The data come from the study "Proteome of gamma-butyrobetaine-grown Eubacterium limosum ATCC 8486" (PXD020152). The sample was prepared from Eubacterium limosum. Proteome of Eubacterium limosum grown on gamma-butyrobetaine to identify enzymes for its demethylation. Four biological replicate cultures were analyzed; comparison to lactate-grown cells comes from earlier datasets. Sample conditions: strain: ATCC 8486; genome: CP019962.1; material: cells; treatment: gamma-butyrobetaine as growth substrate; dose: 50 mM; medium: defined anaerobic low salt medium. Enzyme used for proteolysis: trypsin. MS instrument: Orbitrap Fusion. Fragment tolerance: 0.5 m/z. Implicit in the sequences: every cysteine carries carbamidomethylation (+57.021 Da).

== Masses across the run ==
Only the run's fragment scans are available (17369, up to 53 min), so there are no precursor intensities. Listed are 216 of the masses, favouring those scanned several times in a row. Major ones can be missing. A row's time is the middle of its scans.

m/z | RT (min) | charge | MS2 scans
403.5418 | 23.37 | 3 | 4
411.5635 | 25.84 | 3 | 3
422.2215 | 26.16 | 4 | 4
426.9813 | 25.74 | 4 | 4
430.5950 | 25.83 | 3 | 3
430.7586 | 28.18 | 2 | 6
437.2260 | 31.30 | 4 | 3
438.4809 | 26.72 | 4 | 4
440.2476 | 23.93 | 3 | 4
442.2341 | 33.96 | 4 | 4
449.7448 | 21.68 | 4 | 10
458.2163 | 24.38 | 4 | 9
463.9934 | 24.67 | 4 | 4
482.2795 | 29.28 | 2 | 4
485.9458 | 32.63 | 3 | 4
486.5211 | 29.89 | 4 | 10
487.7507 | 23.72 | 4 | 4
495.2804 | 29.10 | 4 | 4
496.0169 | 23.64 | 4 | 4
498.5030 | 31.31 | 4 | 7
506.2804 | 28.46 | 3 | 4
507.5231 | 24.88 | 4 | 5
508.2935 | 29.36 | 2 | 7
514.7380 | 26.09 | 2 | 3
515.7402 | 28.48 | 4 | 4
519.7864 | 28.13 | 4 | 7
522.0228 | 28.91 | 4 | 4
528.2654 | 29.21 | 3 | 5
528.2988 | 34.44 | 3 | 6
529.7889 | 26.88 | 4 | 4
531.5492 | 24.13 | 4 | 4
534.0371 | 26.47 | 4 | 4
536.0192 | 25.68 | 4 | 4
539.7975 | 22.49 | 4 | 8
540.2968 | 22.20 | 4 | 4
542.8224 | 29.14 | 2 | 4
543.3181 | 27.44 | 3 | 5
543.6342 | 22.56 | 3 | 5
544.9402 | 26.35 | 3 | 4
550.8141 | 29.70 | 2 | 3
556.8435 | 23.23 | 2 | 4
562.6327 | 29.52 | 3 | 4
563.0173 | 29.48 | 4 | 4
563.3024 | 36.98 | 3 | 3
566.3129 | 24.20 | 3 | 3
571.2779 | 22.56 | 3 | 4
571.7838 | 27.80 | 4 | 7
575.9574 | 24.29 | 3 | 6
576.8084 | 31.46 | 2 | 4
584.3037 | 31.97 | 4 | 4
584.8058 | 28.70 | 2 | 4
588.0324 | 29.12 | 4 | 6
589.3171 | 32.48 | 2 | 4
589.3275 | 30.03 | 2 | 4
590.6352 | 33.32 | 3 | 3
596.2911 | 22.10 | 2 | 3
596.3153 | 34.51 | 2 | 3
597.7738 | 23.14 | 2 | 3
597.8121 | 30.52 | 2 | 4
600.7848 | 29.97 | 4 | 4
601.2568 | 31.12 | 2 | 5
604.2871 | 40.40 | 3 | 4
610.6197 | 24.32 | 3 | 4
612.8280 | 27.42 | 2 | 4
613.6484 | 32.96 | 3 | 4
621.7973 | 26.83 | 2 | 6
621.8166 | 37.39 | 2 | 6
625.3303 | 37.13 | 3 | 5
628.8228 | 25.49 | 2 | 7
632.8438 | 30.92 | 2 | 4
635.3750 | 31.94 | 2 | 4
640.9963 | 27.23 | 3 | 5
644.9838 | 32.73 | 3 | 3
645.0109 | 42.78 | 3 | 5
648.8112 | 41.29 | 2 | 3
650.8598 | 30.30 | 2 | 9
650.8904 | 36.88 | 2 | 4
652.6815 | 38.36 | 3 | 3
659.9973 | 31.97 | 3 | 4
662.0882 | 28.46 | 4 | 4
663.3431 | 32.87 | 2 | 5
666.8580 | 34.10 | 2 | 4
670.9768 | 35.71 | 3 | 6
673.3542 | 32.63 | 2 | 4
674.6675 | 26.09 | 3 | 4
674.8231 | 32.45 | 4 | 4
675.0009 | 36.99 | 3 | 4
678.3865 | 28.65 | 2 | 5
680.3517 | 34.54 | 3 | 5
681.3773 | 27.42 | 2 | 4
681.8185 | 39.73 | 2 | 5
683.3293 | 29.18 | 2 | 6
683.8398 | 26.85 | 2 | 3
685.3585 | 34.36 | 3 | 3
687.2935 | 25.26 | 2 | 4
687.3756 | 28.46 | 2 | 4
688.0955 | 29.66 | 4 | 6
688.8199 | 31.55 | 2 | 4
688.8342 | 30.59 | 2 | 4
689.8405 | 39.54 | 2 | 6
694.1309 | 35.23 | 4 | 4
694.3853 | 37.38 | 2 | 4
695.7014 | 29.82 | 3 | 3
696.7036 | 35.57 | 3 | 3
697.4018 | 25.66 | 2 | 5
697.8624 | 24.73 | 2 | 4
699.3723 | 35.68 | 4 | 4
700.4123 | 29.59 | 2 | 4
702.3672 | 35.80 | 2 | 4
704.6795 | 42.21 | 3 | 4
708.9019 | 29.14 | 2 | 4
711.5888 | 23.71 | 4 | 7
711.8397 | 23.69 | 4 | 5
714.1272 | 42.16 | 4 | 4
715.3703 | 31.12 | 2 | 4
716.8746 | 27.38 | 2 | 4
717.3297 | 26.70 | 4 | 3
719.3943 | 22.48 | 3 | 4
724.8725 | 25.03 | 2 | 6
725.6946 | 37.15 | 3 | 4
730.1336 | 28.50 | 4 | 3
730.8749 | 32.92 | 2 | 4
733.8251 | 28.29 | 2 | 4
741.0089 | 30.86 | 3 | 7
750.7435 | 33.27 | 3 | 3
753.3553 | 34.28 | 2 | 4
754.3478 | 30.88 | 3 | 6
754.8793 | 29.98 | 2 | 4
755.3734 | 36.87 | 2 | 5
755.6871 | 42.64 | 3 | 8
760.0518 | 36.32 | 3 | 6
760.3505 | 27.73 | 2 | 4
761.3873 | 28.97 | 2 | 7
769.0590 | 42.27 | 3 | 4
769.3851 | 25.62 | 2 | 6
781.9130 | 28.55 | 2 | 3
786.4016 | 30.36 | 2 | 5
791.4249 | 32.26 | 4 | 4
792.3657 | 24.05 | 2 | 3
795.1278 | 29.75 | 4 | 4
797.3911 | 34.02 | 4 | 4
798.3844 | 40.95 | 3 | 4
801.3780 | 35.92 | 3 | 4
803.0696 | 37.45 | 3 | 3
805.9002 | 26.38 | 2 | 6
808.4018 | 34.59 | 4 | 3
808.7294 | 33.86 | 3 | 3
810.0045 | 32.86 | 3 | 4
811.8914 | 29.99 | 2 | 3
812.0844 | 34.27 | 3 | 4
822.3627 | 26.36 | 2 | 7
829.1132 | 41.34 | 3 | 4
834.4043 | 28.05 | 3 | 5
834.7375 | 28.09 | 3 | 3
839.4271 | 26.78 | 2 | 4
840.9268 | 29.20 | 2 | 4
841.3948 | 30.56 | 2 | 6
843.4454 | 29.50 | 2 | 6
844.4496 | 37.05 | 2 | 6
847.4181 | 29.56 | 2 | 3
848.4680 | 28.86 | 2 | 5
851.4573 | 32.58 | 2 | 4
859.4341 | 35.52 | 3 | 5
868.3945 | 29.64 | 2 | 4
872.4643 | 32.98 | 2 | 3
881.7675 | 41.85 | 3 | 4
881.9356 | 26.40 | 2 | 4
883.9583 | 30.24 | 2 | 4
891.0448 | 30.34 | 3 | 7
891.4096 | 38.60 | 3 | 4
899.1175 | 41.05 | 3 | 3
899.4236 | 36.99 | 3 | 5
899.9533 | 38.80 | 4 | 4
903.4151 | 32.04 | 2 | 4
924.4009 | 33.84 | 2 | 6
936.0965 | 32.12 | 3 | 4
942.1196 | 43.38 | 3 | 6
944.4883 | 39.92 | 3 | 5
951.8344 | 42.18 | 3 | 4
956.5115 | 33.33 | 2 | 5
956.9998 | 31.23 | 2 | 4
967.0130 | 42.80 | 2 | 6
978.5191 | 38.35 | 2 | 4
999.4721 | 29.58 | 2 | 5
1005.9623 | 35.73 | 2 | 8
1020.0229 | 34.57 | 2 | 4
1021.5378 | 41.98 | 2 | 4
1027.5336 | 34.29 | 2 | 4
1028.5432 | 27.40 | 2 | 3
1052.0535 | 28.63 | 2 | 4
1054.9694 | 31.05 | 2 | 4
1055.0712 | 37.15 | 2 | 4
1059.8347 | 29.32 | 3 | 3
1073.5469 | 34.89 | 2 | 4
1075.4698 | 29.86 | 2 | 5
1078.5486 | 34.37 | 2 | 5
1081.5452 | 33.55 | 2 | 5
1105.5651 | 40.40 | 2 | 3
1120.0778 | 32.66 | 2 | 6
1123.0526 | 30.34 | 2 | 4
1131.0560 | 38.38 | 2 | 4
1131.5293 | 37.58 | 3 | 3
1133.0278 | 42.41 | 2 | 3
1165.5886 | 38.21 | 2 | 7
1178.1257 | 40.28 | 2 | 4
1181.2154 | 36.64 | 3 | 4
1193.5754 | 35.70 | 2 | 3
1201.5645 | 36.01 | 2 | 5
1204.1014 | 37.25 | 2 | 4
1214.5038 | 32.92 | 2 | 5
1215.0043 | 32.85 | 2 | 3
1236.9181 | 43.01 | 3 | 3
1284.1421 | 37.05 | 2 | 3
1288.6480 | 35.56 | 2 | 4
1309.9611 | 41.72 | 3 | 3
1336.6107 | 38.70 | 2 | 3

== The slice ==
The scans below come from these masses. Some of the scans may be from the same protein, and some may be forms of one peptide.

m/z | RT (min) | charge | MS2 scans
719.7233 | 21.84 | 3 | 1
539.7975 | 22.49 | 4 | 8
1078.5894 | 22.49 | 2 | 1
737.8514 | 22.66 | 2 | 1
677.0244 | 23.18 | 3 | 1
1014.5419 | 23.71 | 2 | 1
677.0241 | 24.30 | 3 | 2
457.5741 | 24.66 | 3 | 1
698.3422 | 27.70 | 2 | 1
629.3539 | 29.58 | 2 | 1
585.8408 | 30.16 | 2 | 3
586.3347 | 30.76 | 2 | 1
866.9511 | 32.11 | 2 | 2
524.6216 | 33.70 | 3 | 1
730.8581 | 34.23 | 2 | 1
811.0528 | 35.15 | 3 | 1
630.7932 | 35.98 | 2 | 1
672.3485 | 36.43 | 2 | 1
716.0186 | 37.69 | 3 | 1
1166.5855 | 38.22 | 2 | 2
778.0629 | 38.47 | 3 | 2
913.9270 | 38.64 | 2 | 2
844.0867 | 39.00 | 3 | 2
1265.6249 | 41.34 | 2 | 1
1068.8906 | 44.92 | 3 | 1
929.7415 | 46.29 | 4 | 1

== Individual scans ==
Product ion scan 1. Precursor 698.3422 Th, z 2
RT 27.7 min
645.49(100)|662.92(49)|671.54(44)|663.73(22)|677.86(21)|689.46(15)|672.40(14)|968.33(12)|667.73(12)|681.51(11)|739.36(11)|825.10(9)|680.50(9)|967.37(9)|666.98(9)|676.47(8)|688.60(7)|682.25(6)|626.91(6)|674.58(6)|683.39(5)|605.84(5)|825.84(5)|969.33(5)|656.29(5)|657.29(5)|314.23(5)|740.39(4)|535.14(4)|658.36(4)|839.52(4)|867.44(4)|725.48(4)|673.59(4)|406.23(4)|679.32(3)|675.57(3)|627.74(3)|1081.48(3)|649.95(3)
Candidate: IAEITQGFEACR selected as M+1
Probability correct: 0.90
Peaks accounted for:
645.49(100) = n/a|662.92(49) = n/a|671.54(44) = n/a|663.73(22) = n/a|677.86(21) = n/a|689.46(15) = n/a|672.40(14) = n/a|968.33(12) = y8|667.73(12) = n/a|681.51(11) = n/a|739.36(11) = y6|825.10(9) = n/a|680.50(9) = n/a|967.37(9) = n/a|666.98(9) = n/a|676.47(8) = n/a|688.60(7) = n/a|682.25(6) = y5|626.91(6) = n/a|674.58(6) = n/a|683.39(5) = n/a|605.84(5) = y10++|825.84(5) = n/a|969.33(5) = y8 13C|656.29(5) = b6|657.29(5) = n/a|314.23(5) = b3|740.39(4) = y6 13C|535.14(4) = y4|658.36(4) = n/a|839.52(4) = n/a|867.44(4) = y7|725.48(4) = n/a|673.59(4) = n/a|406.23(4) = y3|679.32(3) = n/a|675.57(3) = n/a|627.74(3) = n/a|1081.48(3) = y9|649.95(3) = n/a

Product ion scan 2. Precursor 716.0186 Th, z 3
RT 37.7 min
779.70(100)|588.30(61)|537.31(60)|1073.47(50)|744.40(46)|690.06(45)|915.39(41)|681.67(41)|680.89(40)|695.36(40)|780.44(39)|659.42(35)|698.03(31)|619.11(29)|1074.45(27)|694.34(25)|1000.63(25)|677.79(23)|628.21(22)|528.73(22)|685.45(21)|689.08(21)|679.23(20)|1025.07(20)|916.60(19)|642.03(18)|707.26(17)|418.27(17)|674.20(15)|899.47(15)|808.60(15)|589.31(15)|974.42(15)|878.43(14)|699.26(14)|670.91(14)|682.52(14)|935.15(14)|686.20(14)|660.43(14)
Candidate: YSGEICGYITEDVAGLTGLK
Probability correct: 0.60
Peaks accounted for:
779.70(100) = b14++|588.30(61) = y6|537.31(60) = n/a|1073.47(50) = n/a|744.40(46) = b13++|690.06(45) = n/a|915.39(41) = b17++|681.67(41) = n/a|680.89(40) = n/a|695.36(40) = n/a|780.44(39) = n/a|659.42(35) = y7|698.03(31) = n/a|619.11(29) = n/a|1074.45(27) = n/a|694.34(25) = n/a|1000.63(25) = b19++|677.79(23) = n/a|628.21(22) = n/a|528.73(22) = n/a|685.45(21) = n/a|689.08(21) = n/a|679.23(20) = n/a|1025.07(20) = n/a|916.60(19) = n/a|642.03(18) = n/a|707.26(17) = n/a|418.27(17) = y4|674.20(15) = n/a|899.47(15) = n/a|808.60(15) = b15++|589.31(15) = y6 13C|974.42(15) = n/a|878.43(14) = n/a|699.26(14) = n/a|670.91(14) = n/a|682.52(14) = n/a|935.15(14) = b18-H2O++|686.20(14) = n/a|660.43(14) = y7 13C

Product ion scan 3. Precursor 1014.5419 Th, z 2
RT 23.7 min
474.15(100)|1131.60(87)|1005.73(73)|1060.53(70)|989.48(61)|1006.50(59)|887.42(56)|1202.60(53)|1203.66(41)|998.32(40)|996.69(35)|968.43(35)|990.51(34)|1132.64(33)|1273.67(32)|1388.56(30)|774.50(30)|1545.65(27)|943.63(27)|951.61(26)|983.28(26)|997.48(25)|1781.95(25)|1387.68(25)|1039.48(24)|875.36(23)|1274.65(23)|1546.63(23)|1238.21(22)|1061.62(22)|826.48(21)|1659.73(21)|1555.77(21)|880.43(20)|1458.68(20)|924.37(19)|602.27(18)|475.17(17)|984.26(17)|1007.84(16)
Candidate: AAILNSANAAAANTTAKPETK
Probability correct: 0.99
Peaks accounted for:
474.15(100) = y4|1131.60(87) = y11|1005.73(73) = prec-H2O++|1060.53(70) = y10|989.48(61) = y9|1006.50(59) = n/a|887.42(56) = y18++|1202.60(53) = y12|1203.66(41) = y12 13C|998.32(40) = n/a|996.69(35) = n/a|968.43(35) = b11|990.51(34) = y9 13C|1132.64(33) = y11 13C|1273.67(32) = y13|1388.56(30) = n/a|774.50(30) = y7|1545.65(27) = y16|943.63(27) = y19++|951.61(26) = n/a|983.28(26) = n/a|997.48(25) = n/a|1781.95(25) = n/a|1387.68(25) = y14|1039.48(24) = b12|875.36(23) = y8|1274.65(23) = y13 13C|1546.63(23) = y16 13C|1238.21(22) = n/a|1061.62(22) = y10 13C|826.48(21) = b9|1659.73(21) = y17|1555.77(21) = n/a|880.43(20) = b10-NH3|1458.68(20) = y15|924.37(19) = n/a|602.27(18) = y5|475.17(17) = y4 13C|984.26(17) = n/a|1007.84(16) = n/a

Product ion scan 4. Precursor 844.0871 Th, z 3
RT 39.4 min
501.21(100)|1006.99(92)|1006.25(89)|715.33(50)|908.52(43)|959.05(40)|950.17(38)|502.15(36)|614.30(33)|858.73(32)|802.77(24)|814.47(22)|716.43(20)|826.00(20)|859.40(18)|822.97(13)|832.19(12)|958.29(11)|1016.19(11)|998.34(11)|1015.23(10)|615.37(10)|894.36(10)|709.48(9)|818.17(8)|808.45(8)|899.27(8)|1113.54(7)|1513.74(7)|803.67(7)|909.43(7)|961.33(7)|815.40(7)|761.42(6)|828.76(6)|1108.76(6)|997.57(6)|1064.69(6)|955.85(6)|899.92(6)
Candidate: N(+0.98)AQIASDFLQDNVDALVTIPNDR
Probability correct: 0.40
Other contenders: NAQ(+0.98)IASDFLQDNVDALVTIPNDR [0.15]; NAQIASDFLQDN(+0.98)VDALVTIPNDR [0.15]; NAQIASDFLQ(+0.98)DNVDALVTIPNDR [0.05]
Peaks accounted for under the best match:
501.21(100) = y4|1006.99(92) = n/a|1006.25(89) = n/a|715.33(50) = y6|908.52(43) = b17++|959.05(40) = b18++|950.17(38) = b18-H2O++|502.15(36) = y4 13C|614.30(33) = y5|858.73(32) = b16++|802.77(24) = b15++|814.47(22) = y7|716.43(20) = y6 13C|826.00(20) = n/a|859.40(18) = n/a|822.97(13) = n/a|832.19(12) = n/a|958.29(11) = n/a|1016.19(11) = n/a|998.34(11) = n/a|1015.23(10) = b19++|615.37(10) = y5 13C|894.36(10) = n/a|709.48(9) = b13++|818.17(8) = n/a|808.45(8) = n/a|899.27(8) = b17-H2O++|1113.54(7) = y10|1513.74(7) = n/a|803.67(7) = n/a|909.43(7) = n/a|961.33(7) = b9|815.40(7) = y7 13C|761.42(6) = n/a|828.76(6) = n/a|1108.76(6) = y20++|997.57(6) = n/a|1064.69(6) = n/a|955.85(6) = n/a|899.92(6) = n/a

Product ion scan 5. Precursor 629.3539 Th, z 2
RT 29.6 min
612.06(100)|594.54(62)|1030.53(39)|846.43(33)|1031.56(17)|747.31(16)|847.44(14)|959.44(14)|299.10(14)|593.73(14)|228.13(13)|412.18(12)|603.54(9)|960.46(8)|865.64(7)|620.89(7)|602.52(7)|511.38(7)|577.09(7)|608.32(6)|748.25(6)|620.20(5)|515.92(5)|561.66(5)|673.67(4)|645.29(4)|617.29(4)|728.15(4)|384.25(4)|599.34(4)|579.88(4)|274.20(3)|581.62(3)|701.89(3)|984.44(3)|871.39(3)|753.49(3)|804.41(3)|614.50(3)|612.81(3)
Candidate: VQAIVNDMIVR
Probability correct: 0.99
Peaks accounted for:
612.06(100) = n/a|594.54(62) = n/a|1030.53(39) = y9|846.43(33) = y7|1031.56(17) = y9 13C|747.31(16) = y6|847.44(14) = y7 13C|959.44(14) = y8|299.10(14) = b3|593.73(14) = n/a|228.13(13) = b2|412.18(12) = b4|603.54(9) = n/a|960.46(8) = y8 13C|865.64(7) = n/a|620.89(7) = n/a|602.52(7) = n/a|511.38(7) = b5|577.09(7) = n/a|608.32(6) = b6-NH3|748.25(6) = y6 13C|620.20(5) = n/a|515.92(5) = y9++|561.66(5) = n/a|673.67(4) = n/a|645.29(4) = n/a|617.29(4) = n/a|728.15(4) = n/a|384.25(4) = a4|599.34(4) = n/a|579.88(4) = y10++|274.20(3) = y2|581.62(3) = n/a|701.89(3) = n/a|984.44(3) = b9|871.39(3) = b8|753.49(3) = n/a|804.41(3) = n/a|614.50(3) = n/a|612.81(3) = n/a

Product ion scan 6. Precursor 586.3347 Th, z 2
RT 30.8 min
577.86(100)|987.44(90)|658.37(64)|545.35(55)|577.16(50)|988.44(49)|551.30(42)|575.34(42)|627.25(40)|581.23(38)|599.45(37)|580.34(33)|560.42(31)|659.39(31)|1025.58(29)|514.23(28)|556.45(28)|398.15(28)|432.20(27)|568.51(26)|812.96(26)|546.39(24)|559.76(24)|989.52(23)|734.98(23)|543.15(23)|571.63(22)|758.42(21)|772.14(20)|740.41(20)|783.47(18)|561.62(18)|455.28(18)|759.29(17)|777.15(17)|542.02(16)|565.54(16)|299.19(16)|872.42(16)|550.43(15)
Candidate: LADDVLLQ(+0.98)GVK
Probability correct: 0.95
Peaks accounted for:
577.86(100) = n/a|987.44(90) = y9|658.37(64) = y6|545.35(55) = y5|577.16(50) = prec-H2O++|988.44(49) = y9 13C|551.30(42) = n/a|575.34(42) = n/a|627.25(40) = b6|581.23(38) = n/a|599.45(37) = n/a|580.34(33) = n/a|560.42(31) = n/a|659.39(31) = y6 13C|1025.58(29) = b10|514.23(28) = b5|556.45(28) = n/a|398.15(28) = b4-NH3|432.20(27) = y4|568.51(26) = n/a|812.96(26) = n/a|546.39(24) = y5 13C|559.76(24) = n/a|989.52(23) = n/a|734.98(23) = n/a|543.15(23) = n/a|571.63(22) = n/a|758.42(21) = n/a|772.14(20) = n/a|740.41(20) = b7|783.47(18) = n/a|561.62(18) = n/a|455.28(18) = n/a|759.29(17) = n/a|777.15(17) = n/a|542.02(16) = n/a|565.54(16) = n/a|299.19(16) = n/a|872.42(16) = y8|550.43(15) = n/a

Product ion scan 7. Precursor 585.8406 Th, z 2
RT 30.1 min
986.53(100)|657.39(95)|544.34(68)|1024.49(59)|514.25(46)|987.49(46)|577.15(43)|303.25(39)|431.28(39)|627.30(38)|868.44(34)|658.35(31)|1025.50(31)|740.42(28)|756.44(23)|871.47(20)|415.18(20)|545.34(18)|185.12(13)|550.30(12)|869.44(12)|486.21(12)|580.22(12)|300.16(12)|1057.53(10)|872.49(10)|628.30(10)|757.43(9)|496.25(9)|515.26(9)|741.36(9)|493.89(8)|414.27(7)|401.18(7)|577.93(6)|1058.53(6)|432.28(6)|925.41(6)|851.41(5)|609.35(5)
Relative to scan 6, the neutral mass is about 0.99 Da lighter. Recurring here: that scan's b5, b6 and b7.
Candidate: LADDVLLQGVK
Probability correct: 0.99
Peaks accounted for:
986.53(100) = y9|657.39(95) = y6|544.34(68) = y5|1024.49(59) = b10|514.25(46) = b5|987.49(46) = y9 13C|577.15(43) = prec-H2O++|303.25(39) = y3|431.28(39) = y4|627.30(38) = b6|868.44(34) = b8|658.35(31) = y6 13C|1025.50(31) = b10 13C|740.42(28) = b7|756.44(23) = y7|871.47(20) = y8|415.18(20) = b4|545.34(18) = y5 13C|185.12(13) = b2|550.30(12) = n/a|869.44(12) = b8 13C|486.21(12) = a5|580.22(12) = n/a|300.16(12) = b3|1057.53(10) = y10|872.49(10) = y8 13C|628.30(10) = b6 13C|757.43(9) = y7 13C|496.25(9) = b5-H2O|515.26(9) = b5 13C|741.36(9) = b7 13C|493.89(8) = y9++|414.27(7) = y4-NH3|401.18(7) = n/a|577.93(6) = n/a|1058.53(6) = y10 13C|432.28(6) = y4 13C|925.41(6) = b9|851.41(5) = b8-NH3|609.35(5) = b6-H2O

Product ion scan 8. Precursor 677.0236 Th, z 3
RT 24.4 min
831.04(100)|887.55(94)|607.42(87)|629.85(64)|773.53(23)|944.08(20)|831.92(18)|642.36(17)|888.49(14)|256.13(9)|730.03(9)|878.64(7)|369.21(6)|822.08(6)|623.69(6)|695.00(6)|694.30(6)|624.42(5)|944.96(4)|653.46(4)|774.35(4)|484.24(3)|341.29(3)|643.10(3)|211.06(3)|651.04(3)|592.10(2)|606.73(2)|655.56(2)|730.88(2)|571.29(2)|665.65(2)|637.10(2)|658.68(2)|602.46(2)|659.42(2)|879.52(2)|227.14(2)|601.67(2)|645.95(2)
Candidate: AAILN(+0.98)SANAAAANTTAKPETK
Probability correct: 0.98
Peaks accounted for:
831.04(100) = y17++|887.55(94) = y18++|607.42(87) = n/a|629.85(64) = y19+++|773.53(23) = y16++|944.08(20) = y19++|831.92(18) = n/a|642.36(17) = b7|888.49(14) = n/a|256.13(9) = b3|730.03(9) = y15++|878.64(7) = n/a|369.21(6) = b4|822.08(6) = n/a|623.69(6) = n/a|695.00(6) = n/a|694.30(6) = y14++|624.42(5) = n/a|944.96(4) = n/a|653.46(4) = n/a|774.35(4) = n/a|484.24(3) = b5|341.29(3) = a4|643.10(3) = n/a|211.06(3) = n/a|651.04(3) = n/a|592.10(2) = n/a|606.73(2) = n/a|655.56(2) = n/a|730.88(2) = n/a|571.29(2) = b6|665.65(2) = n/a|637.10(2) = n/a|658.68(2) = n/a|602.46(2) = n/a|659.42(2) = n/a|879.52(2) = n/a|227.14(2) = n/a|601.67(2) = n/a|645.95(2) = n/a

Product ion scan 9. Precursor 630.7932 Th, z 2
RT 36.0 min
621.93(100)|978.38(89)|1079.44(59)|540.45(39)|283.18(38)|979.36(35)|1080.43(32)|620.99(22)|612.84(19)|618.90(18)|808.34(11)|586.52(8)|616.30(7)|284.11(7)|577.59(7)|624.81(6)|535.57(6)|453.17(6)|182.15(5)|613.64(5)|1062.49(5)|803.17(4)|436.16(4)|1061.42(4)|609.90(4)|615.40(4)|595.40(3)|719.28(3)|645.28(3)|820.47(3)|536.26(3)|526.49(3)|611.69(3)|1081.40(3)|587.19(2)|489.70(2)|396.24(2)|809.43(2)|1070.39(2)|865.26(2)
Candidate: VPGEDFYGLTY
Probability correct: 0.99
Peaks accounted for:
621.93(100) = prec-H2O++|978.38(89) = b9|1079.44(59) = b10|540.45(39) = n/a|283.18(38) = y2|979.36(35) = b9 13C|1080.43(32) = b10 13C|620.99(22) = n/a|612.84(19) = n/a|618.90(18) = n/a|808.34(11) = b7|586.52(8) = n/a|616.30(7) = y5|284.11(7) = n/a|577.59(7) = n/a|624.81(6) = n/a|535.57(6) = n/a|453.17(6) = y4|182.15(5) = y1|613.64(5) = n/a|1062.49(5) = n/a|803.17(4) = n/a|436.16(4) = n/a|1061.42(4) = b10-H2O|609.90(4) = n/a|615.40(4) = n/a|595.40(3) = n/a|719.28(3) = n/a|645.28(3) = b6|820.47(3) = n/a|536.26(3) = n/a|526.49(3) = n/a|611.69(3) = n/a|1081.40(3) = n/a|587.19(2) = n/a|489.70(2) = n/a|396.24(2) = y3|809.43(2) = b7 13C|1070.39(2) = n/a|865.26(2) = b8

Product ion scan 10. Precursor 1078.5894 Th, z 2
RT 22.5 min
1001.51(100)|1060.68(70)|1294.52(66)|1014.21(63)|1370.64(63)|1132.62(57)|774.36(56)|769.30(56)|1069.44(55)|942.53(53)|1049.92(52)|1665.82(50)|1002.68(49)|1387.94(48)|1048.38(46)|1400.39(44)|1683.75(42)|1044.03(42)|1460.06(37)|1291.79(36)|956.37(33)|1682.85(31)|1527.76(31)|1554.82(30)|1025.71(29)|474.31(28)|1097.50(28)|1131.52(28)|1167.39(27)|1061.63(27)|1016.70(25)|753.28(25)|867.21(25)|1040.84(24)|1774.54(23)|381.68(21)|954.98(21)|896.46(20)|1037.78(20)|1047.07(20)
Relative to scan 3, this peptide measures about 128.09 Da heavier. Recurring here: that scan's y4, y7, y10, y11 and y14. Shifted by that mass: that scan's b12 to 1167.39 (b13 here).
Candidate: KAAILNSANAAAANTTAKPETK
Probability correct: 0.90
Peaks accounted for:
1001.51(100) = n/a|1060.68(70) = y10|1294.52(66) = n/a|1014.21(63) = n/a|1370.64(63) = n/a|1132.62(57) = n/a|774.36(56) = y7|769.30(56) = b8|1069.44(55) = prec-H2O++|942.53(53) = n/a|1049.92(52) = n/a|1665.82(50) = n/a|1002.68(49) = n/a|1387.94(48) = y14|1048.38(46) = n/a|1400.39(44) = n/a|1683.75(42) = n/a|1044.03(42) = n/a|1460.06(37) = n/a|1291.79(36) = n/a|956.37(33) = n/a|1682.85(31) = b18|1527.76(31) = n/a|1554.82(30) = b17|1025.71(29) = b11|474.31(28) = y4|1097.50(28) = n/a|1131.52(28) = y11|1167.39(27) = b13|1061.63(27) = y10 13C|1016.70(25) = n/a|753.28(25) = n/a|867.21(25) = n/a|1040.84(24) = n/a|1774.54(23) = n/a|381.68(21) = n/a|954.98(21) = b20++|896.46(20) = n/a|1037.78(20) = n/a|1047.07(20) = n/a

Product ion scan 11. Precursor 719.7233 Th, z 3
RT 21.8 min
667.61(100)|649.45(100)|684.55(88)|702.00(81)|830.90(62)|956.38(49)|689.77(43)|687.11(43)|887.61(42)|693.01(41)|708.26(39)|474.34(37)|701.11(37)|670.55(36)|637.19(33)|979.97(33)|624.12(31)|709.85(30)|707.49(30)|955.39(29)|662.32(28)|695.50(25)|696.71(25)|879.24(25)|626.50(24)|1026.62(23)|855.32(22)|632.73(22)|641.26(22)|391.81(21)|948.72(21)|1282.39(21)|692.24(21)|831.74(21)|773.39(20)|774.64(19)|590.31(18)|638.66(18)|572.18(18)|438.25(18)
Compared with scan 8, the neutral mass is about 128.10 Da heavier. Recurring here: that scan's y16++, y17++ and y18++.
Candidate: KAAILN(+0.98)SANAAAANTTAKPETK
Probability correct: 0.75
Other contenders: KAAILNSAN(+0.98)AAAANTTAKPETK [0.10]
Peaks accounted for under the best match:
667.61(100) = n/a|649.45(100) = n/a|684.55(88) = n/a|702.00(81) = n/a|830.90(62) = y17++|956.38(49) = n/a|689.77(43) = n/a|687.11(43) = n/a|887.61(42) = y18++|693.01(41) = n/a|708.26(39) = n/a|474.34(37) = y4|701.11(37) = n/a|670.55(36) = n/a|637.19(33) = y13++|979.97(33) = y20++|624.12(31) = n/a|709.85(30) = n/a|707.49(30) = n/a|955.39(29) = b10 or b20++|662.32(28) = n/a|695.50(25) = n/a|696.71(25) = n/a|879.24(25) = n/a|626.50(24) = n/a|1026.62(23) = b11|855.32(22) = n/a|632.73(22) = n/a|641.26(22) = n/a|391.81(21) = n/a|948.72(21) = n/a|1282.39(21) = n/a|692.24(21) = b15++|831.74(21) = n/a|773.39(20) = y16++|774.64(19) = y7|590.31(18) = n/a|638.66(18) = n/a|572.18(18) = n/a|438.25(18) = y8++

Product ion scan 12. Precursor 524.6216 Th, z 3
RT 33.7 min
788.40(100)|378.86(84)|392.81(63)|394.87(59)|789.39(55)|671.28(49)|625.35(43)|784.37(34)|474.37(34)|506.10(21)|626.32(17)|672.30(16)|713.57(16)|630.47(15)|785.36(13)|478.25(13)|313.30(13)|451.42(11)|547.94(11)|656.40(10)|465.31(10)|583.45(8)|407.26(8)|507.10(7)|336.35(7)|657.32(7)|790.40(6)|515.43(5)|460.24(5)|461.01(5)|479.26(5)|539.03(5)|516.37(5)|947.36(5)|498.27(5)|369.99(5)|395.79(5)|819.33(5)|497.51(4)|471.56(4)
Candidate: KLADQDIYFAFIK
Probability correct: 0.99
Peaks accounted for:
788.40(100) = y6|378.86(84) = n/a|392.81(63) = b7++|394.87(59) = y6++|789.39(55) = y6 13C|671.28(49) = b6|625.35(43) = y5|784.37(34) = b7|474.37(34) = b8++|506.10(21) = n/a|626.32(17) = y5 13C|672.30(16) = b6 13C|713.57(16) = b12++ or y12-H2O++|630.47(15) = y10++|785.36(13) = b7 13C|478.25(13) = y4|313.30(13) = y5++ or b3|451.42(11) = y7++|547.94(11) = b9++|656.40(10) = n/a|465.31(10) = b8-H2O++|583.45(8) = b10++|407.26(8) = y3|507.10(7) = n/a|336.35(7) = b6++|657.32(7) = n/a|790.40(6) = n/a|515.43(5) = n/a|460.24(5) = y4-H2O|461.01(5) = n/a|479.26(5) = y4 13C|539.03(5) = n/a|516.37(5) = n/a|947.36(5) = b8|498.27(5) = n/a|369.99(5) = n/a|395.79(5) = n/a|819.33(5) = n/a|497.51(4) = n/a|471.56(4) = n/a

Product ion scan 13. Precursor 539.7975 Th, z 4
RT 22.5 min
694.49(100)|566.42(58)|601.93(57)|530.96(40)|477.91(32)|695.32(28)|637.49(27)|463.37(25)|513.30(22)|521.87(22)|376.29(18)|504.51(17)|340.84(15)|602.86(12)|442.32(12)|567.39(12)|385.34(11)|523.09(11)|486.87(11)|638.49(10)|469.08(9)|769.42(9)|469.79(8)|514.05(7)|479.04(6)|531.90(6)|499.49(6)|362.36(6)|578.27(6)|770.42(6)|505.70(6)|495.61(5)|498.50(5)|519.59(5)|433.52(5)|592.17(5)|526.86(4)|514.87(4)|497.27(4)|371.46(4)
Candidate: KAAILNSANAAAANTTAKPETK
Probability correct: 0.90
Peaks accounted for:
694.49(100) = y14++|566.42(58) = y11++|601.93(57) = y12++|530.96(40) = y10++|477.91(32) = b10++|695.32(28) = n/a|637.49(27) = y13++|463.37(25) = y14+++|513.30(22) = b11++|521.87(22) = n/a|376.29(18) = n/a|504.51(17) = b11-H2O++|340.84(15) = n/a|602.86(12) = n/a|442.32(12) = b9++|567.39(12) = n/a|385.34(11) = b8++|523.09(11) = n/a|486.87(11) = n/a|638.49(10) = n/a|469.08(9) = n/a|769.42(9) = b8|469.79(8) = n/a|514.05(7) = n/a|479.04(6) = n/a|531.90(6) = n/a|499.49(6) = n/a|362.36(6) = n/a|578.27(6) = n/a|770.42(6) = n/a|505.70(6) = n/a|495.61(5) = n/a|498.50(5) = n/a|519.59(5) = n/a|433.52(5) = n/a|592.17(5) = n/a|526.86(4) = n/a|514.87(4) = n/a|497.27(4) = b5|371.46(4) = n/a

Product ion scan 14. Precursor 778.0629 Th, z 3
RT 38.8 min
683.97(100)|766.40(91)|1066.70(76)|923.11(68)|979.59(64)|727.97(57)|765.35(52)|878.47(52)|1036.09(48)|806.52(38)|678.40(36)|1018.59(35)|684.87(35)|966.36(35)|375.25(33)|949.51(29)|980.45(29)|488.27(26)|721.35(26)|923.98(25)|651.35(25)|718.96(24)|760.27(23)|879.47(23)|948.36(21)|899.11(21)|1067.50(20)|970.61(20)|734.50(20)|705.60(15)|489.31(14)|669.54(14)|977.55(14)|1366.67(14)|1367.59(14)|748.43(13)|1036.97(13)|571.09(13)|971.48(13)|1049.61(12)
Candidate: TVYATGQGSTPEYVLNYLLDK
Probability correct: 0.99
Peaks accounted for:
683.97(100) = y11++|766.40(91) = n/a|1066.70(76) = y19++|923.11(68) = b17++|979.59(64) = b18++|727.97(57) = b14++|765.35(52) = y6|878.47(52) = y7|1036.09(48) = b19++|806.52(38) = y14++|678.40(36) = b13++|1018.59(35) = n/a|684.87(35) = n/a|966.36(35) = b10|375.25(33) = y3|949.51(29) = y17++|980.45(29) = n/a|488.27(26) = y4|721.35(26) = b7|923.98(25) = n/a|651.35(25) = y5|718.96(24) = b14-H2O++|760.27(23) = b8-H2O|879.47(23) = y7 13C|948.36(21) = b10-H2O|899.11(21) = y16++|1067.50(20) = n/a|970.61(20) = b18-H2O++|734.50(20) = y12++|705.60(15) = n/a|489.31(14) = n/a|669.54(14) = b13-H2O++|977.55(14) = y8|1366.67(14) = y11|1367.59(14) = y11 13C|748.43(13) = y6-NH3|1036.97(13) = n/a|571.09(13) = y9++|971.48(13) = n/a|1049.61(12) = n/a

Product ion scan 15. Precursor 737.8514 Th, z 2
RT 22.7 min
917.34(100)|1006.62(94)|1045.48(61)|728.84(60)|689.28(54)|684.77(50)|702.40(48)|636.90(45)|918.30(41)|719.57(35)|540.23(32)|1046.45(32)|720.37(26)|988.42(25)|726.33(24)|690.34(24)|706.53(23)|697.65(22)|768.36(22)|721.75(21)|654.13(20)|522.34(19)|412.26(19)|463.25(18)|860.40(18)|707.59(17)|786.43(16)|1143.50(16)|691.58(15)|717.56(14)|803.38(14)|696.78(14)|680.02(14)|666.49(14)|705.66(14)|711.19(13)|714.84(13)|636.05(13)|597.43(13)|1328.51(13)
Candidate: TTGGLGAGGNPEMGQK
Probability correct: 0.99
Peaks accounted for:
917.34(100) = y9|1006.62(94) = n/a|1045.48(61) = y11|728.84(60) = prec-H2O++|689.28(54) = y6|684.77(50) = n/a|702.40(48) = n/a|636.90(45) = y14++|918.30(41) = y9 13C|719.57(35) = n/a|540.23(32) = b7-H2O|1046.45(32) = y11 13C|720.37(26) = n/a|988.42(25) = y10|726.33(24) = n/a|690.34(24) = y6 13C|706.53(23) = n/a|697.65(22) = n/a|768.36(22) = b10-H2O|721.75(21) = n/a|654.13(20) = n/a|522.34(19) = n/a|412.26(19) = b5-H2O|463.25(18) = y4|860.40(18) = y8|707.59(17) = n/a|786.43(16) = b10|1143.50(16) = b13|691.58(15) = n/a|717.56(14) = n/a|803.38(14) = y7|696.78(14) = n/a|680.02(14) = n/a|666.49(14) = n/a|705.66(14) = n/a|711.19(13) = n/a|714.84(13) = n/a|636.05(13) = n/a|597.43(13) = n/a|1328.51(13) = b15

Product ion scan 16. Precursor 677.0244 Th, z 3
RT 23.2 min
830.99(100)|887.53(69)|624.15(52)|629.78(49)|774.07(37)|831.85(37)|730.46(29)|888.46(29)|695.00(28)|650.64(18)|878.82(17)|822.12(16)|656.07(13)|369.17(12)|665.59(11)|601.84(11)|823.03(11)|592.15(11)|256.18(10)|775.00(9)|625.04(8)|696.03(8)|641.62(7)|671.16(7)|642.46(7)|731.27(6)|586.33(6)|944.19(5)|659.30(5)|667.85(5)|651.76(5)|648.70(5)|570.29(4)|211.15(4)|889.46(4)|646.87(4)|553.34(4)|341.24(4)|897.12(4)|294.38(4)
Same precursor as scan 8. A modification may sit on another residue here, which would move the fragments between the two sites. Shared peaks include that scan's b3, b4, y15++, y17++, y18++, y19++ and y19+++.
Candidate: AAILNSAN(+0.98)AAAANTTAKPETK
Probability correct: 0.50
Other contenders: AAILNSANAAAAN(+0.98)TTAKPETK [0.15]
Peaks accounted for under the best match:
830.99(100) = y17++|887.53(69) = y18++|624.15(52) = n/a|629.78(49) = y19+++|774.07(37) = y16++|831.85(37) = n/a|730.46(29) = y15++|888.46(29) = n/a|695.00(28) = y14++|650.64(18) = n/a|878.82(17) = y18-H2O++ or y18-NH3++|822.12(16) = y17-H2O++|656.07(13) = n/a|369.17(12) = b4|665.59(11) = n/a|601.84(11) = y12++|823.03(11) = n/a|592.15(11) = y18+++|256.18(10) = b3|775.00(9) = n/a|625.04(8) = n/a|696.03(8) = n/a|641.62(7) = n/a|671.16(7) = prec-H2O+++|642.46(7) = n/a|731.27(6) = n/a|586.33(6) = n/a|944.19(5) = y19++|659.30(5) = n/a|667.85(5) = n/a|651.76(5) = n/a|648.70(5) = n/a|570.29(4) = b6|211.15(4) = n/a|889.46(4) = n/a|646.87(4) = n/a|553.34(4) = b6-NH3|341.24(4) = a4|897.12(4) = n/a|294.38(4) = n/a

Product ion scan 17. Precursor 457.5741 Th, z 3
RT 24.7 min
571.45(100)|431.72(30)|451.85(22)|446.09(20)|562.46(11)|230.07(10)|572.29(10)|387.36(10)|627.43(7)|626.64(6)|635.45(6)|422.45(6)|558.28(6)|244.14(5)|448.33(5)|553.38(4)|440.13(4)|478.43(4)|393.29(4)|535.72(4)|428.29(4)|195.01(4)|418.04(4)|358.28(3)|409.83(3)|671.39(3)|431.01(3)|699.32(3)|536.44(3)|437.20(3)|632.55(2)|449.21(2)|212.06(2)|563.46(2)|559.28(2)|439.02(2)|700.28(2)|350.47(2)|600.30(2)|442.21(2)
Candidate: TQADHFINTVPK
Probability correct: 0.99
Peaks accounted for:
571.45(100) = y10++|431.72(30) = n/a|451.85(22) = prec-H2O+++|446.09(20) = n/a|562.46(11) = y10-H2O++|230.07(10) = b2|572.29(10) = n/a|387.36(10) = n/a|627.43(7) = n/a|626.64(6) = n/a|635.45(6) = y11++|422.45(6) = n/a|558.28(6) = y5|244.14(5) = y2|448.33(5) = n/a|553.38(4) = n/a|440.13(4) = n/a|478.43(4) = y8++|393.29(4) = n/a|535.72(4) = y9++|428.29(4) = n/a|195.01(4) = n/a|418.04(4) = n/a|358.28(3) = n/a|409.83(3) = y7++|671.39(3) = y6|431.01(3) = n/a|699.32(3) = n/a|536.44(3) = n/a|437.20(3) = n/a|632.55(2) = n/a|449.21(2) = n/a|212.06(2) = b2-H2O|563.46(2) = n/a|559.28(2) = y5 13C|439.02(2) = n/a|700.28(2) = n/a|350.47(2) = n/a|600.30(2) = n/a|442.21(2) = n/a

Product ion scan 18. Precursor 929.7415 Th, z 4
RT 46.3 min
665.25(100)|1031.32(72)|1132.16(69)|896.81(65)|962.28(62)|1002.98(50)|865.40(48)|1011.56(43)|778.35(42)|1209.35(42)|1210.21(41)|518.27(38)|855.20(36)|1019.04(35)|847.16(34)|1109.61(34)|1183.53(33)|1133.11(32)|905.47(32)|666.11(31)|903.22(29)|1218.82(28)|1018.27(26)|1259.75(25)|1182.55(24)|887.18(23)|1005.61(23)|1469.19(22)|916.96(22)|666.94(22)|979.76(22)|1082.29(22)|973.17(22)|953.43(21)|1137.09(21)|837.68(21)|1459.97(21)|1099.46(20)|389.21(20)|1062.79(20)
Candidate: EAILSPLLETEIDGATGVLLNITAGEDLSLFEVDR selected as M+2
Probability correct: 0.80
Other contenders: EAILSPLLETEIDGATGVLLN(+0.98)ITAGEDLSLFEVDR selected as M+1 [0.10]
Peaks accounted for under the best match:
665.25(100) = y5|1031.32(72) = y19++|1132.16(69) = b22++|896.81(65) = n/a|962.28(62) = b19++|1002.98(50) = y18++|865.40(48) = y7|1011.56(43) = n/a|778.35(42) = y6|1209.35(42) = b24-H2O++|1210.21(41) = n/a|518.27(38) = y4|855.20(36) = n/a|1019.04(35) = b20++|847.16(34) = b17-H2O++|1109.61(34) = n/a|1183.53(33) = n/a|1133.11(32) = n/a|905.47(32) = b18++|666.11(31) = y5 13C|903.22(29) = n/a|1218.82(28) = n/a|1018.27(26) = n/a|1259.75(25) = y24++|1182.55(24) = b23++|887.18(23) = n/a|1005.61(23) = n/a|1469.19(22) = b29++|916.96(22) = n/a|666.94(22) = n/a|979.76(22) = n/a|1082.29(22) = n/a|973.17(22) = n/a|953.43(21) = n/a|1137.09(21) = y22-NH3++ or y22-H2O++|837.68(21) = b8|1459.97(21) = b29-H2O++|1099.46(20) = n/a|389.21(20) = y3|1062.79(20) = n/a

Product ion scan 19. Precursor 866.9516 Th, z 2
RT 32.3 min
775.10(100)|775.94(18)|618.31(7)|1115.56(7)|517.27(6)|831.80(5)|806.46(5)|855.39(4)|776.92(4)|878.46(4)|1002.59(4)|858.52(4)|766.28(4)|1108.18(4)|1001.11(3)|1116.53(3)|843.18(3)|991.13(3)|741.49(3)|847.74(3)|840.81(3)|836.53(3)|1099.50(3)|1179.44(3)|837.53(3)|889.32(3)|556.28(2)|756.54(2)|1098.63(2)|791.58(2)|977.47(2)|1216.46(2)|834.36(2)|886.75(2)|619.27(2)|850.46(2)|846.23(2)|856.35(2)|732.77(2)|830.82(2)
Candidate: AIPNCSIVFITPSDAK
Probability correct: 0.99
Peaks accounted for:
775.10(100) = y14++|775.94(18) = n/a|618.31(7) = y6|1115.56(7) = b10|517.27(6) = y5|831.80(5) = n/a|806.46(5) = n/a|855.39(4) = b8|776.92(4) = n/a|878.46(4) = y8|1002.59(4) = b9|858.52(4) = n/a|766.28(4) = n/a|1108.18(4) = n/a|1001.11(3) = n/a|1116.53(3) = b10 13C|843.18(3) = n/a|991.13(3) = n/a|741.49(3) = n/a|847.74(3) = n/a|840.81(3) = n/a|836.53(3) = n/a|1099.50(3) = n/a|1179.44(3) = n/a|837.53(3) = n/a|889.32(3) = n/a|556.28(2) = b5|756.54(2) = n/a|1098.63(2) = b10-NH3|791.58(2) = n/a|977.47(2) = y9|1216.46(2) = n/a|834.36(2) = n/a|886.75(2) = n/a|619.27(2) = y6 13C|850.46(2) = n/a|846.23(2) = n/a|856.35(2) = b8 13C|732.77(2) = n/a|830.82(2) = n/a

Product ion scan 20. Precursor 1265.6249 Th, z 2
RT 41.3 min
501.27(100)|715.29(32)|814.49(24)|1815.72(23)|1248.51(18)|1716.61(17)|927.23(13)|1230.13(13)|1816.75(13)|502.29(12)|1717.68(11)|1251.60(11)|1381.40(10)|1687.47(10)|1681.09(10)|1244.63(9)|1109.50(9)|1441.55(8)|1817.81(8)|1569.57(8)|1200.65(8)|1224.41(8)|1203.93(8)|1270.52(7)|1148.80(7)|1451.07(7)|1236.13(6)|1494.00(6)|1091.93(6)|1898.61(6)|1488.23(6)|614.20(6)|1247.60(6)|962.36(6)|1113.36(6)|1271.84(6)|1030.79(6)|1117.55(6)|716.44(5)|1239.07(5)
Candidate: N(+0.98)AQIASDFLQDNVDALVTIPNDR
Probability correct: 0.65
Other contenders: NAQ(+0.98)IASDFLQDNVDALVTIPNDR [0.10]
Peaks accounted for under the best match:
501.27(100) = y4|715.29(32) = y6|814.49(24) = y7|1815.72(23) = b17|1248.51(18) = n/a|1716.61(17) = b16|927.23(13) = y8|1230.13(13) = n/a|1816.75(13) = b17 13C|502.29(12) = y4 13C|1717.68(11) = b16 13C|1251.60(11) = n/a|1381.40(10) = n/a|1687.47(10) = n/a|1681.09(10) = n/a|1244.63(9) = n/a|1109.50(9) = n/a|1441.55(8) = y13|1817.81(8) = n/a|1569.57(8) = y14|1200.65(8) = n/a|1224.41(8) = n/a|1203.93(8) = n/a|1270.52(7) = n/a|1148.80(7) = n/a|1451.07(7) = n/a|1236.13(6) = n/a|1494.00(6) = n/a|1091.93(6) = n/a|1898.61(6) = b18-H2O|1488.23(6) = n/a|614.20(6) = y5|1247.60(6) = n/a|962.36(6) = n/a|1113.36(6) = y10|1271.84(6) = n/a|1030.79(6) = n/a|1117.55(6) = n/a|716.44(5) = y6 13C|1239.07(5) = n/a

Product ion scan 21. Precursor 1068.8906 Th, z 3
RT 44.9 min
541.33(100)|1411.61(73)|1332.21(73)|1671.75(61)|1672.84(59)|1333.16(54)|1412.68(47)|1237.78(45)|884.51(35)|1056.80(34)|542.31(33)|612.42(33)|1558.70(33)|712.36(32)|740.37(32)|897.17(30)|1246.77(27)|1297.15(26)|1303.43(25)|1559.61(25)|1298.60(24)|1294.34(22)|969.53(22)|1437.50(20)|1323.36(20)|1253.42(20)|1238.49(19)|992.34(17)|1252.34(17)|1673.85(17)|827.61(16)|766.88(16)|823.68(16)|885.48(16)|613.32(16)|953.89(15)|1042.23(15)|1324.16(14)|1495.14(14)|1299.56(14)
Candidate: DAIADLIQETDLLFITAGM(+15.99)GGGTGSGAAPIIAK selected as M+1
Probability correct: 0.90
Peaks accounted for:
541.33(100) = y5|1411.61(73) = b13|1332.21(73) = b28++|1671.75(61) = b15|1672.84(59) = b15 13C|1333.16(54) = n/a|1412.68(47) = b13 13C|1237.78(45) = n/a|884.51(35) = y10|1056.80(34) = n/a|542.31(33) = y5 13C|612.42(33) = y6|1558.70(33) = b14|712.36(32) = b7|740.37(32) = y8|897.17(30) = y20++|1246.77(27) = y26++|1297.15(26) = n/a|1303.43(25) = y27++ or y15|1559.61(25) = b14 13C|1298.60(24) = b12|1294.34(22) = y27-H2O++|969.53(22) = b9|1437.50(20) = b30++|1323.36(20) = b28-H2O++|1253.42(20) = n/a|1238.49(19) = n/a|992.34(17) = n/a|1252.34(17) = b26-H2O++|1673.85(17) = n/a|827.61(16) = y9|766.88(16) = y18++|823.68(16) = y19++|885.48(16) = y10 13C|613.32(16) = y6 13C|953.89(15) = y21++|1042.23(15) = n/a|1324.16(14) = n/a|1495.14(14) = n/a|1299.56(14) = b12 13C

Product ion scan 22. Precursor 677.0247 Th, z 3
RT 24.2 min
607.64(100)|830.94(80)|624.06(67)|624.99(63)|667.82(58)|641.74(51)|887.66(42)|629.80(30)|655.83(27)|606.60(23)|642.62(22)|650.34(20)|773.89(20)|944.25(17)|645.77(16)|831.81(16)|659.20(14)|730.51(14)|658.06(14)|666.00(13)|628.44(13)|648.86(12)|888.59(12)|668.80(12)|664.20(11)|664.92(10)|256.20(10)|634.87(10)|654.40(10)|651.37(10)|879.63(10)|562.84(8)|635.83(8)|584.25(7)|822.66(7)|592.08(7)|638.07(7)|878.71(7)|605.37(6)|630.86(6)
Same precursor as scan 8 and at about the same time. A modification may sit on another residue here, which would move the fragments between the two sites. The peaks in common include scan 8's b3, y15++, y16++, y17++, y18++, y19++ and y19+++.
Candidate: AAILNSANAAAAN(+0.98)TTAKPETK
Probability correct: 0.50
Other contenders: AAILNSAN(+0.98)AAAANTTAKPETK [0.25]
Peaks accounted for under the best match:
607.64(100) = n/a|830.94(80) = y17++|624.06(67) = n/a|624.99(63) = n/a|667.82(58) = n/a|641.74(51) = n/a|887.66(42) = y18++|629.80(30) = y19+++|655.83(27) = n/a|606.60(23) = n/a|642.62(22) = n/a|650.34(20) = n/a|773.89(20) = y16++|944.25(17) = y19++|645.77(16) = n/a|831.81(16) = n/a|659.20(14) = n/a|730.51(14) = y15++|658.06(14) = n/a|666.00(13) = n/a|628.44(13) = b14++|648.86(12) = n/a|888.59(12) = n/a|668.80(12) = n/a|664.20(11) = n/a|664.92(10) = n/a|256.20(10) = b3|634.87(10) = n/a|654.40(10) = n/a|651.37(10) = n/a|879.63(10) = n/a|562.84(8) = n/a|635.83(8) = n/a|584.25(7) = y5-H2O|822.66(7) = n/a|592.08(7) = y18+++|638.07(7) = y13++|878.71(7) = y18-H2O++|605.37(6) = n/a|630.86(6) = n/a

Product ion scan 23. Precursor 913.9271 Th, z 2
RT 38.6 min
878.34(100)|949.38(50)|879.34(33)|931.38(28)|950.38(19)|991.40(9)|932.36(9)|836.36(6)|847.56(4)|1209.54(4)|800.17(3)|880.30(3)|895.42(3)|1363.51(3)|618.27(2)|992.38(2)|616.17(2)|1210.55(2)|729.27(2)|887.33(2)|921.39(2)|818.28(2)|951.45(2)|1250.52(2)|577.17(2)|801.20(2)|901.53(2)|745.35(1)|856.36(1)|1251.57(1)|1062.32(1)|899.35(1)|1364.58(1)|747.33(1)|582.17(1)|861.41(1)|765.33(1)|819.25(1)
Candidate: TTSAAGEFAIPGFLSNED
Probability correct: 0.90
Peaks accounted for:
878.34(100) = y8|949.38(50) = b10|879.34(33) = y8 13C|931.38(28) = b10-H2O|950.38(19) = b10 13C|991.40(9) = y9|932.36(9) = b10-H2O 13C|836.36(6) = b9|847.56(4) = n/a|1209.54(4) = y11|800.17(3) = n/a|880.30(3) = n/a|895.42(3) = n/a|1363.51(3) = b14|618.27(2) = b7|992.38(2) = y9 13C|616.17(2) = n/a|1210.55(2) = y11 13C|729.27(2) = n/a|887.33(2) = n/a|921.39(2) = n/a|818.28(2) = n/a|951.45(2) = n/a|1250.52(2) = b13|577.17(2) = y5|801.20(2) = n/a|901.53(2) = n/a|745.35(1) = n/a|856.36(1) = n/a|1251.57(1) = b13 13C|1062.32(1) = n/a|899.35(1) = n/a|1364.58(1) = b14 13C|747.33(1) = n/a|582.17(1) = n/a|861.41(1) = n/a|765.33(1) = n/a|819.25(1) = n/a

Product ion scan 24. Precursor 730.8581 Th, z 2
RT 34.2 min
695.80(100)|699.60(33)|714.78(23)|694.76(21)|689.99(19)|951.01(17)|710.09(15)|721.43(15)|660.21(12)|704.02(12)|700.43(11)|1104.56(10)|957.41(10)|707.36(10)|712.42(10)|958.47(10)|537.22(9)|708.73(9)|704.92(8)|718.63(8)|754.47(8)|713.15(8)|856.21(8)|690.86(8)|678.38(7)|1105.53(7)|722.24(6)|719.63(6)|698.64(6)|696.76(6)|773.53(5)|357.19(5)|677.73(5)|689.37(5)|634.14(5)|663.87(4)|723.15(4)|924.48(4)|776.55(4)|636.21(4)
Candidate: DQIFSYAVENFK
Probability correct: 0.90
Peaks accounted for:
695.80(100) = n/a|699.60(33) = n/a|714.78(23) = n/a|694.76(21) = n/a|689.99(19) = n/a|951.01(17) = n/a|710.09(15) = n/a|721.43(15) = n/a|660.21(12) = n/a|704.02(12) = n/a|700.43(11) = n/a|1104.56(10) = y9|957.41(10) = y8|707.36(10) = y6|712.42(10) = n/a|958.47(10) = n/a|537.22(9) = y4|708.73(9) = n/a|704.92(8) = n/a|718.63(8) = n/a|754.47(8) = b6|713.15(8) = n/a|856.21(8) = n/a|690.86(8) = n/a|678.38(7) = n/a|1105.53(7) = y9 13C|722.24(6) = n/a|719.63(6) = n/a|698.64(6) = n/a|696.76(6) = n/a|773.53(5) = n/a|357.19(5) = b3|677.73(5) = n/a|689.37(5) = y6-H2O|634.14(5) = n/a|663.87(4) = n/a|723.15(4) = n/a|924.48(4) = b8|776.55(4) = n/a|636.21(4) = y5

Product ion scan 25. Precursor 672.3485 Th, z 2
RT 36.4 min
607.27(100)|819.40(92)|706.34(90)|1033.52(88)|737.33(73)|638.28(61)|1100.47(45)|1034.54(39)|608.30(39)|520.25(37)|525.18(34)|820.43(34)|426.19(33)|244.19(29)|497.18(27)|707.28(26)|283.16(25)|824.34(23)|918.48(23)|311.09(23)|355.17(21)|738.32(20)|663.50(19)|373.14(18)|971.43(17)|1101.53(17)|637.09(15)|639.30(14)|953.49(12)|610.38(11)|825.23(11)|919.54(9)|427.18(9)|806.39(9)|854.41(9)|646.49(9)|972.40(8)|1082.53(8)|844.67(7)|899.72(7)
Candidate: YFDVLVSFEPK
Probability correct: 0.99
Peaks accounted for:
607.27(100) = y5|819.40(92) = y7|706.34(90) = y6|1033.52(88) = y9|737.33(73) = b6|638.28(61) = b5|1100.47(45) = b9|1034.54(39) = y9 13C|608.30(39) = y5 13C|520.25(37) = y4|525.18(34) = b4|820.43(34) = y7 13C|426.19(33) = b3|244.19(29) = y2|497.18(27) = a4|707.28(26) = y6 13C|283.16(25) = a2|824.34(23) = b7|918.48(23) = y8|311.09(23) = b2|355.17(21) = y3-H2O|738.32(20) = b6 13C|663.50(19) = prec-H2O++|373.14(18) = y3|971.43(17) = b8|1101.53(17) = b9 13C|637.09(15) = n/a|639.30(14) = b5 13C|953.49(12) = b8-H2O|610.38(11) = n/a|825.23(11) = b7 13C|919.54(9) = y8 13C|427.18(9) = b3 13C|806.39(9) = b7-H2O|854.41(9) = n/a|646.49(9) = n/a|972.40(8) = b8 13C|1082.53(8) = b9-H2O|844.67(7) = n/a|899.72(7) = n/a

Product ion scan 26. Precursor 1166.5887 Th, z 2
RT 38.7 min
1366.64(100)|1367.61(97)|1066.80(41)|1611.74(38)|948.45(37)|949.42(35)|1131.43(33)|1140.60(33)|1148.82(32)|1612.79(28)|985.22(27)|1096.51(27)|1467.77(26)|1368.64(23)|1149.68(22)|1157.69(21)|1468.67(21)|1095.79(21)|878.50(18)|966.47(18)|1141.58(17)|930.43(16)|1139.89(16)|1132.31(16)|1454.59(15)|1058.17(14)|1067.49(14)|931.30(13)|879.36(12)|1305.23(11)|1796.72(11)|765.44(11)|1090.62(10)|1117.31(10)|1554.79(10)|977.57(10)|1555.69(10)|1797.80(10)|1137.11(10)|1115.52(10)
Same neutral mass as scan 14, at another charge and at about the same time. Recurring here: that scan's b10, y6, y7, y8, y11 and y19++.
Candidate: TVYATGQGSTPEYVLNYLLDK
Probability correct: 0.99
Peaks accounted for:
1366.64(100) = y11|1367.61(97) = y11 13C|1066.80(41) = y19++|1611.74(38) = y14|948.45(37) = b10-H2O|949.42(35) = n/a|1131.43(33) = n/a|1140.60(33) = y9|1148.82(32) = n/a|1612.79(28) = y14 13C|985.22(27) = y18++|1096.51(27) = n/a|1467.77(26) = y12|1368.64(23) = n/a|1149.68(22) = n/a|1157.69(21) = prec-H2O++|1468.67(21) = y12 13C|1095.79(21) = n/a|878.50(18) = y7|966.47(18) = b10|1141.58(17) = y9 13C|930.43(16) = n/a|1139.89(16) = n/a|1132.31(16) = n/a|1454.59(15) = b14|1058.17(14) = n/a|1067.49(14) = n/a|931.30(13) = n/a|879.36(12) = y7 13C|1305.23(11) = n/a|1796.72(11) = n/a|765.44(11) = y6|1090.62(10) = n/a|1117.31(10) = n/a|1554.79(10) = y13|977.57(10) = y8|1555.69(10) = y13 13C|1797.80(10) = n/a|1137.11(10) = n/a|1115.52(10) = n/a

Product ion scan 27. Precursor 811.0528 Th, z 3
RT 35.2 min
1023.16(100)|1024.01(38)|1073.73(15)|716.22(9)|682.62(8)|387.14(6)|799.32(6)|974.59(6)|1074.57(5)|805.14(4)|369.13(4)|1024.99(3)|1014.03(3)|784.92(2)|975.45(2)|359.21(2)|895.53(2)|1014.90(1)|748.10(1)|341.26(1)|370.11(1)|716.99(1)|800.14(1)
Candidate: N(+0.98)GLTPGTDVTIEWFGEHSEAAAK
Probability correct: 0.55
Peaks accounted for:
1023.16(100) = y19++|1024.01(38) = n/a|1073.73(15) = y20++|716.22(9) = y20+++|682.62(8) = y19+++|387.14(6) = b4|799.32(6) = n/a|974.59(6) = y18++|1074.57(5) = n/a|805.14(4) = prec-H2O+++|369.13(4) = b4-H2O|1024.99(3) = n/a|1014.03(3) = y19-H2O++|784.92(2) = n/a|975.45(2) = n/a|359.21(2) = n/a|895.53(2) = n/a|1014.90(1) = n/a|748.10(1) = n/a|341.26(1) = n/a|370.11(1) = b4-H2O 13C|716.99(1) = n/a|800.14(1) = n/a

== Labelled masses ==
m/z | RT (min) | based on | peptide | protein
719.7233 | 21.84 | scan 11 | KAAILN(+0.98)SANAAAANTTAKPETK (site uncertain) | ftsZ
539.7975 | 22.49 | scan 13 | KAAILNSANAAAANTTAKPETK | ftsZ
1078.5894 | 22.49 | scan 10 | KAAILNSANAAAANTTAKPETK | ftsZ
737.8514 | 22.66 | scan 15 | TTGGLGAGGNPEMGQK | ftsZ
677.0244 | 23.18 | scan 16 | AAILNSAN(+0.98)AAAANTTAKPETK (uncertain) | ftsZ, if the peptide is right
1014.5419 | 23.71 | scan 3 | AAILNSANAAAANTTAKPETK | ftsZ
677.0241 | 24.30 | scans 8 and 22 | AAILN(+0.98)SANAAAANTTAKPETK | ftsZ
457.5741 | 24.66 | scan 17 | TQADHFINTVPK | GH25 family lysozyme (A0AAC9QWC0)
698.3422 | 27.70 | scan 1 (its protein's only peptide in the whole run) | IAEITQGFEACR selected as M+1 | Metalloregulator ArsR/SmtB family transcription factor (A0ABT5ULE7) (rests on one peptide)
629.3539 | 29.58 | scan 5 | VQAIVNDMIVR | GH25 family lysozyme (A0AAC9QWC0)
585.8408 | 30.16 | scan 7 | LADDVLLQGVK | ftsZ
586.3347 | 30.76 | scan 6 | LADDVLLQ(+0.98)GVK | ftsZ
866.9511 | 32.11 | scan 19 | AIPNCSIVFITPSDAK | ABC transporter substrate-binding protein (A0AAC9QXT1)
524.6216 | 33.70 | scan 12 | KLADQDIYFAFIK | GH25 family lysozyme (A0AAC9QWC0)
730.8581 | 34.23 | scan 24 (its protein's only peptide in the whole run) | DQIFSYAVENFK | C_GCAxxG_C_C family redox protein (A0AAC9W4B4) (rests on one peptide)
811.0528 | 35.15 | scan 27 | N(+0.98)GLTPGTDVTIEWFGEHSEAAAK (uncertain) | ABC transporter substrate-binding protein (A0AAC9QXT1), if the peptide is right
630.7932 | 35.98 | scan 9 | VPGEDFYGLTY | ABC transporter substrate-binding protein (A0AAC9QXT1)
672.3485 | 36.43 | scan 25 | YFDVLVSFEPK | ABC transporter substrate-binding protein (A0AAC9QXT1)
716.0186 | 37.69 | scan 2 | YSGEICGYITEDVAGLTGLK (uncertain) | Carbohydrate kinase (A0AAC9QXZ4), if the peptide is right
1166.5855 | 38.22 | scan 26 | TVYATGQGSTPEYVLNYLLDK | ABC transporter substrate-binding protein (A0AAC9QXT1)
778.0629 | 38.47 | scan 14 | TVYATGQGSTPEYVLNYLLDK | ABC transporter substrate-binding protein (A0AAC9QXT1)
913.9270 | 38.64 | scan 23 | TTSAAGEFAIPGFLSNED | ftsZ
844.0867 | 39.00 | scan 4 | N(+0.98)AQIASDFLQDNVDALVTIPNDR (site uncertain) | ftsZ
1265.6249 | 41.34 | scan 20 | N(+0.98)AQIASDFLQDNVDALVTIPNDR (uncertain) | ftsZ, if the peptide is right
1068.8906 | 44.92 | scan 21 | DAIADLIQETDLLFITAGM(+15.99)GGGTGSGAAPIIAK selected as M+1 | ftsZ
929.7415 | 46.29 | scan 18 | EAILSPLLETEIDGATGVLLNITAGEDLSLFEVDR selected as M+2 (uncertain) | ftsZ

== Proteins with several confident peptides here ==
- Scans 3, 4, 6, 7, 8, 10, 11, 13, 15, 18, 21 and 23: 8 peptides of Cell division protein FtsZ (ftsZ, A0AAC9QXG7). These scans cover residues 65-80, 87-119, 146-168, 185-195, 243-277 and 325-364 of its 364 residues. Scans 16, 20 and 22 may belong here too.
- Scans 5, 12 and 17: 3 peptides of GH25 family lysozyme (B2M23_15480, A0AAC9QWC0). These scans cover residues 60-72, 112-123 and 150-160 of its 247 residues.
- Scans 9, 14, 19, 25 and 26: 4 peptides of ABC transporter substrate-binding protein (B2M23_20220, A0AAC9QXT1). These scans cover residues 140-160, 287-302, 308-318 and 324-334 of its 334 residues. Scan 27 may belong here too.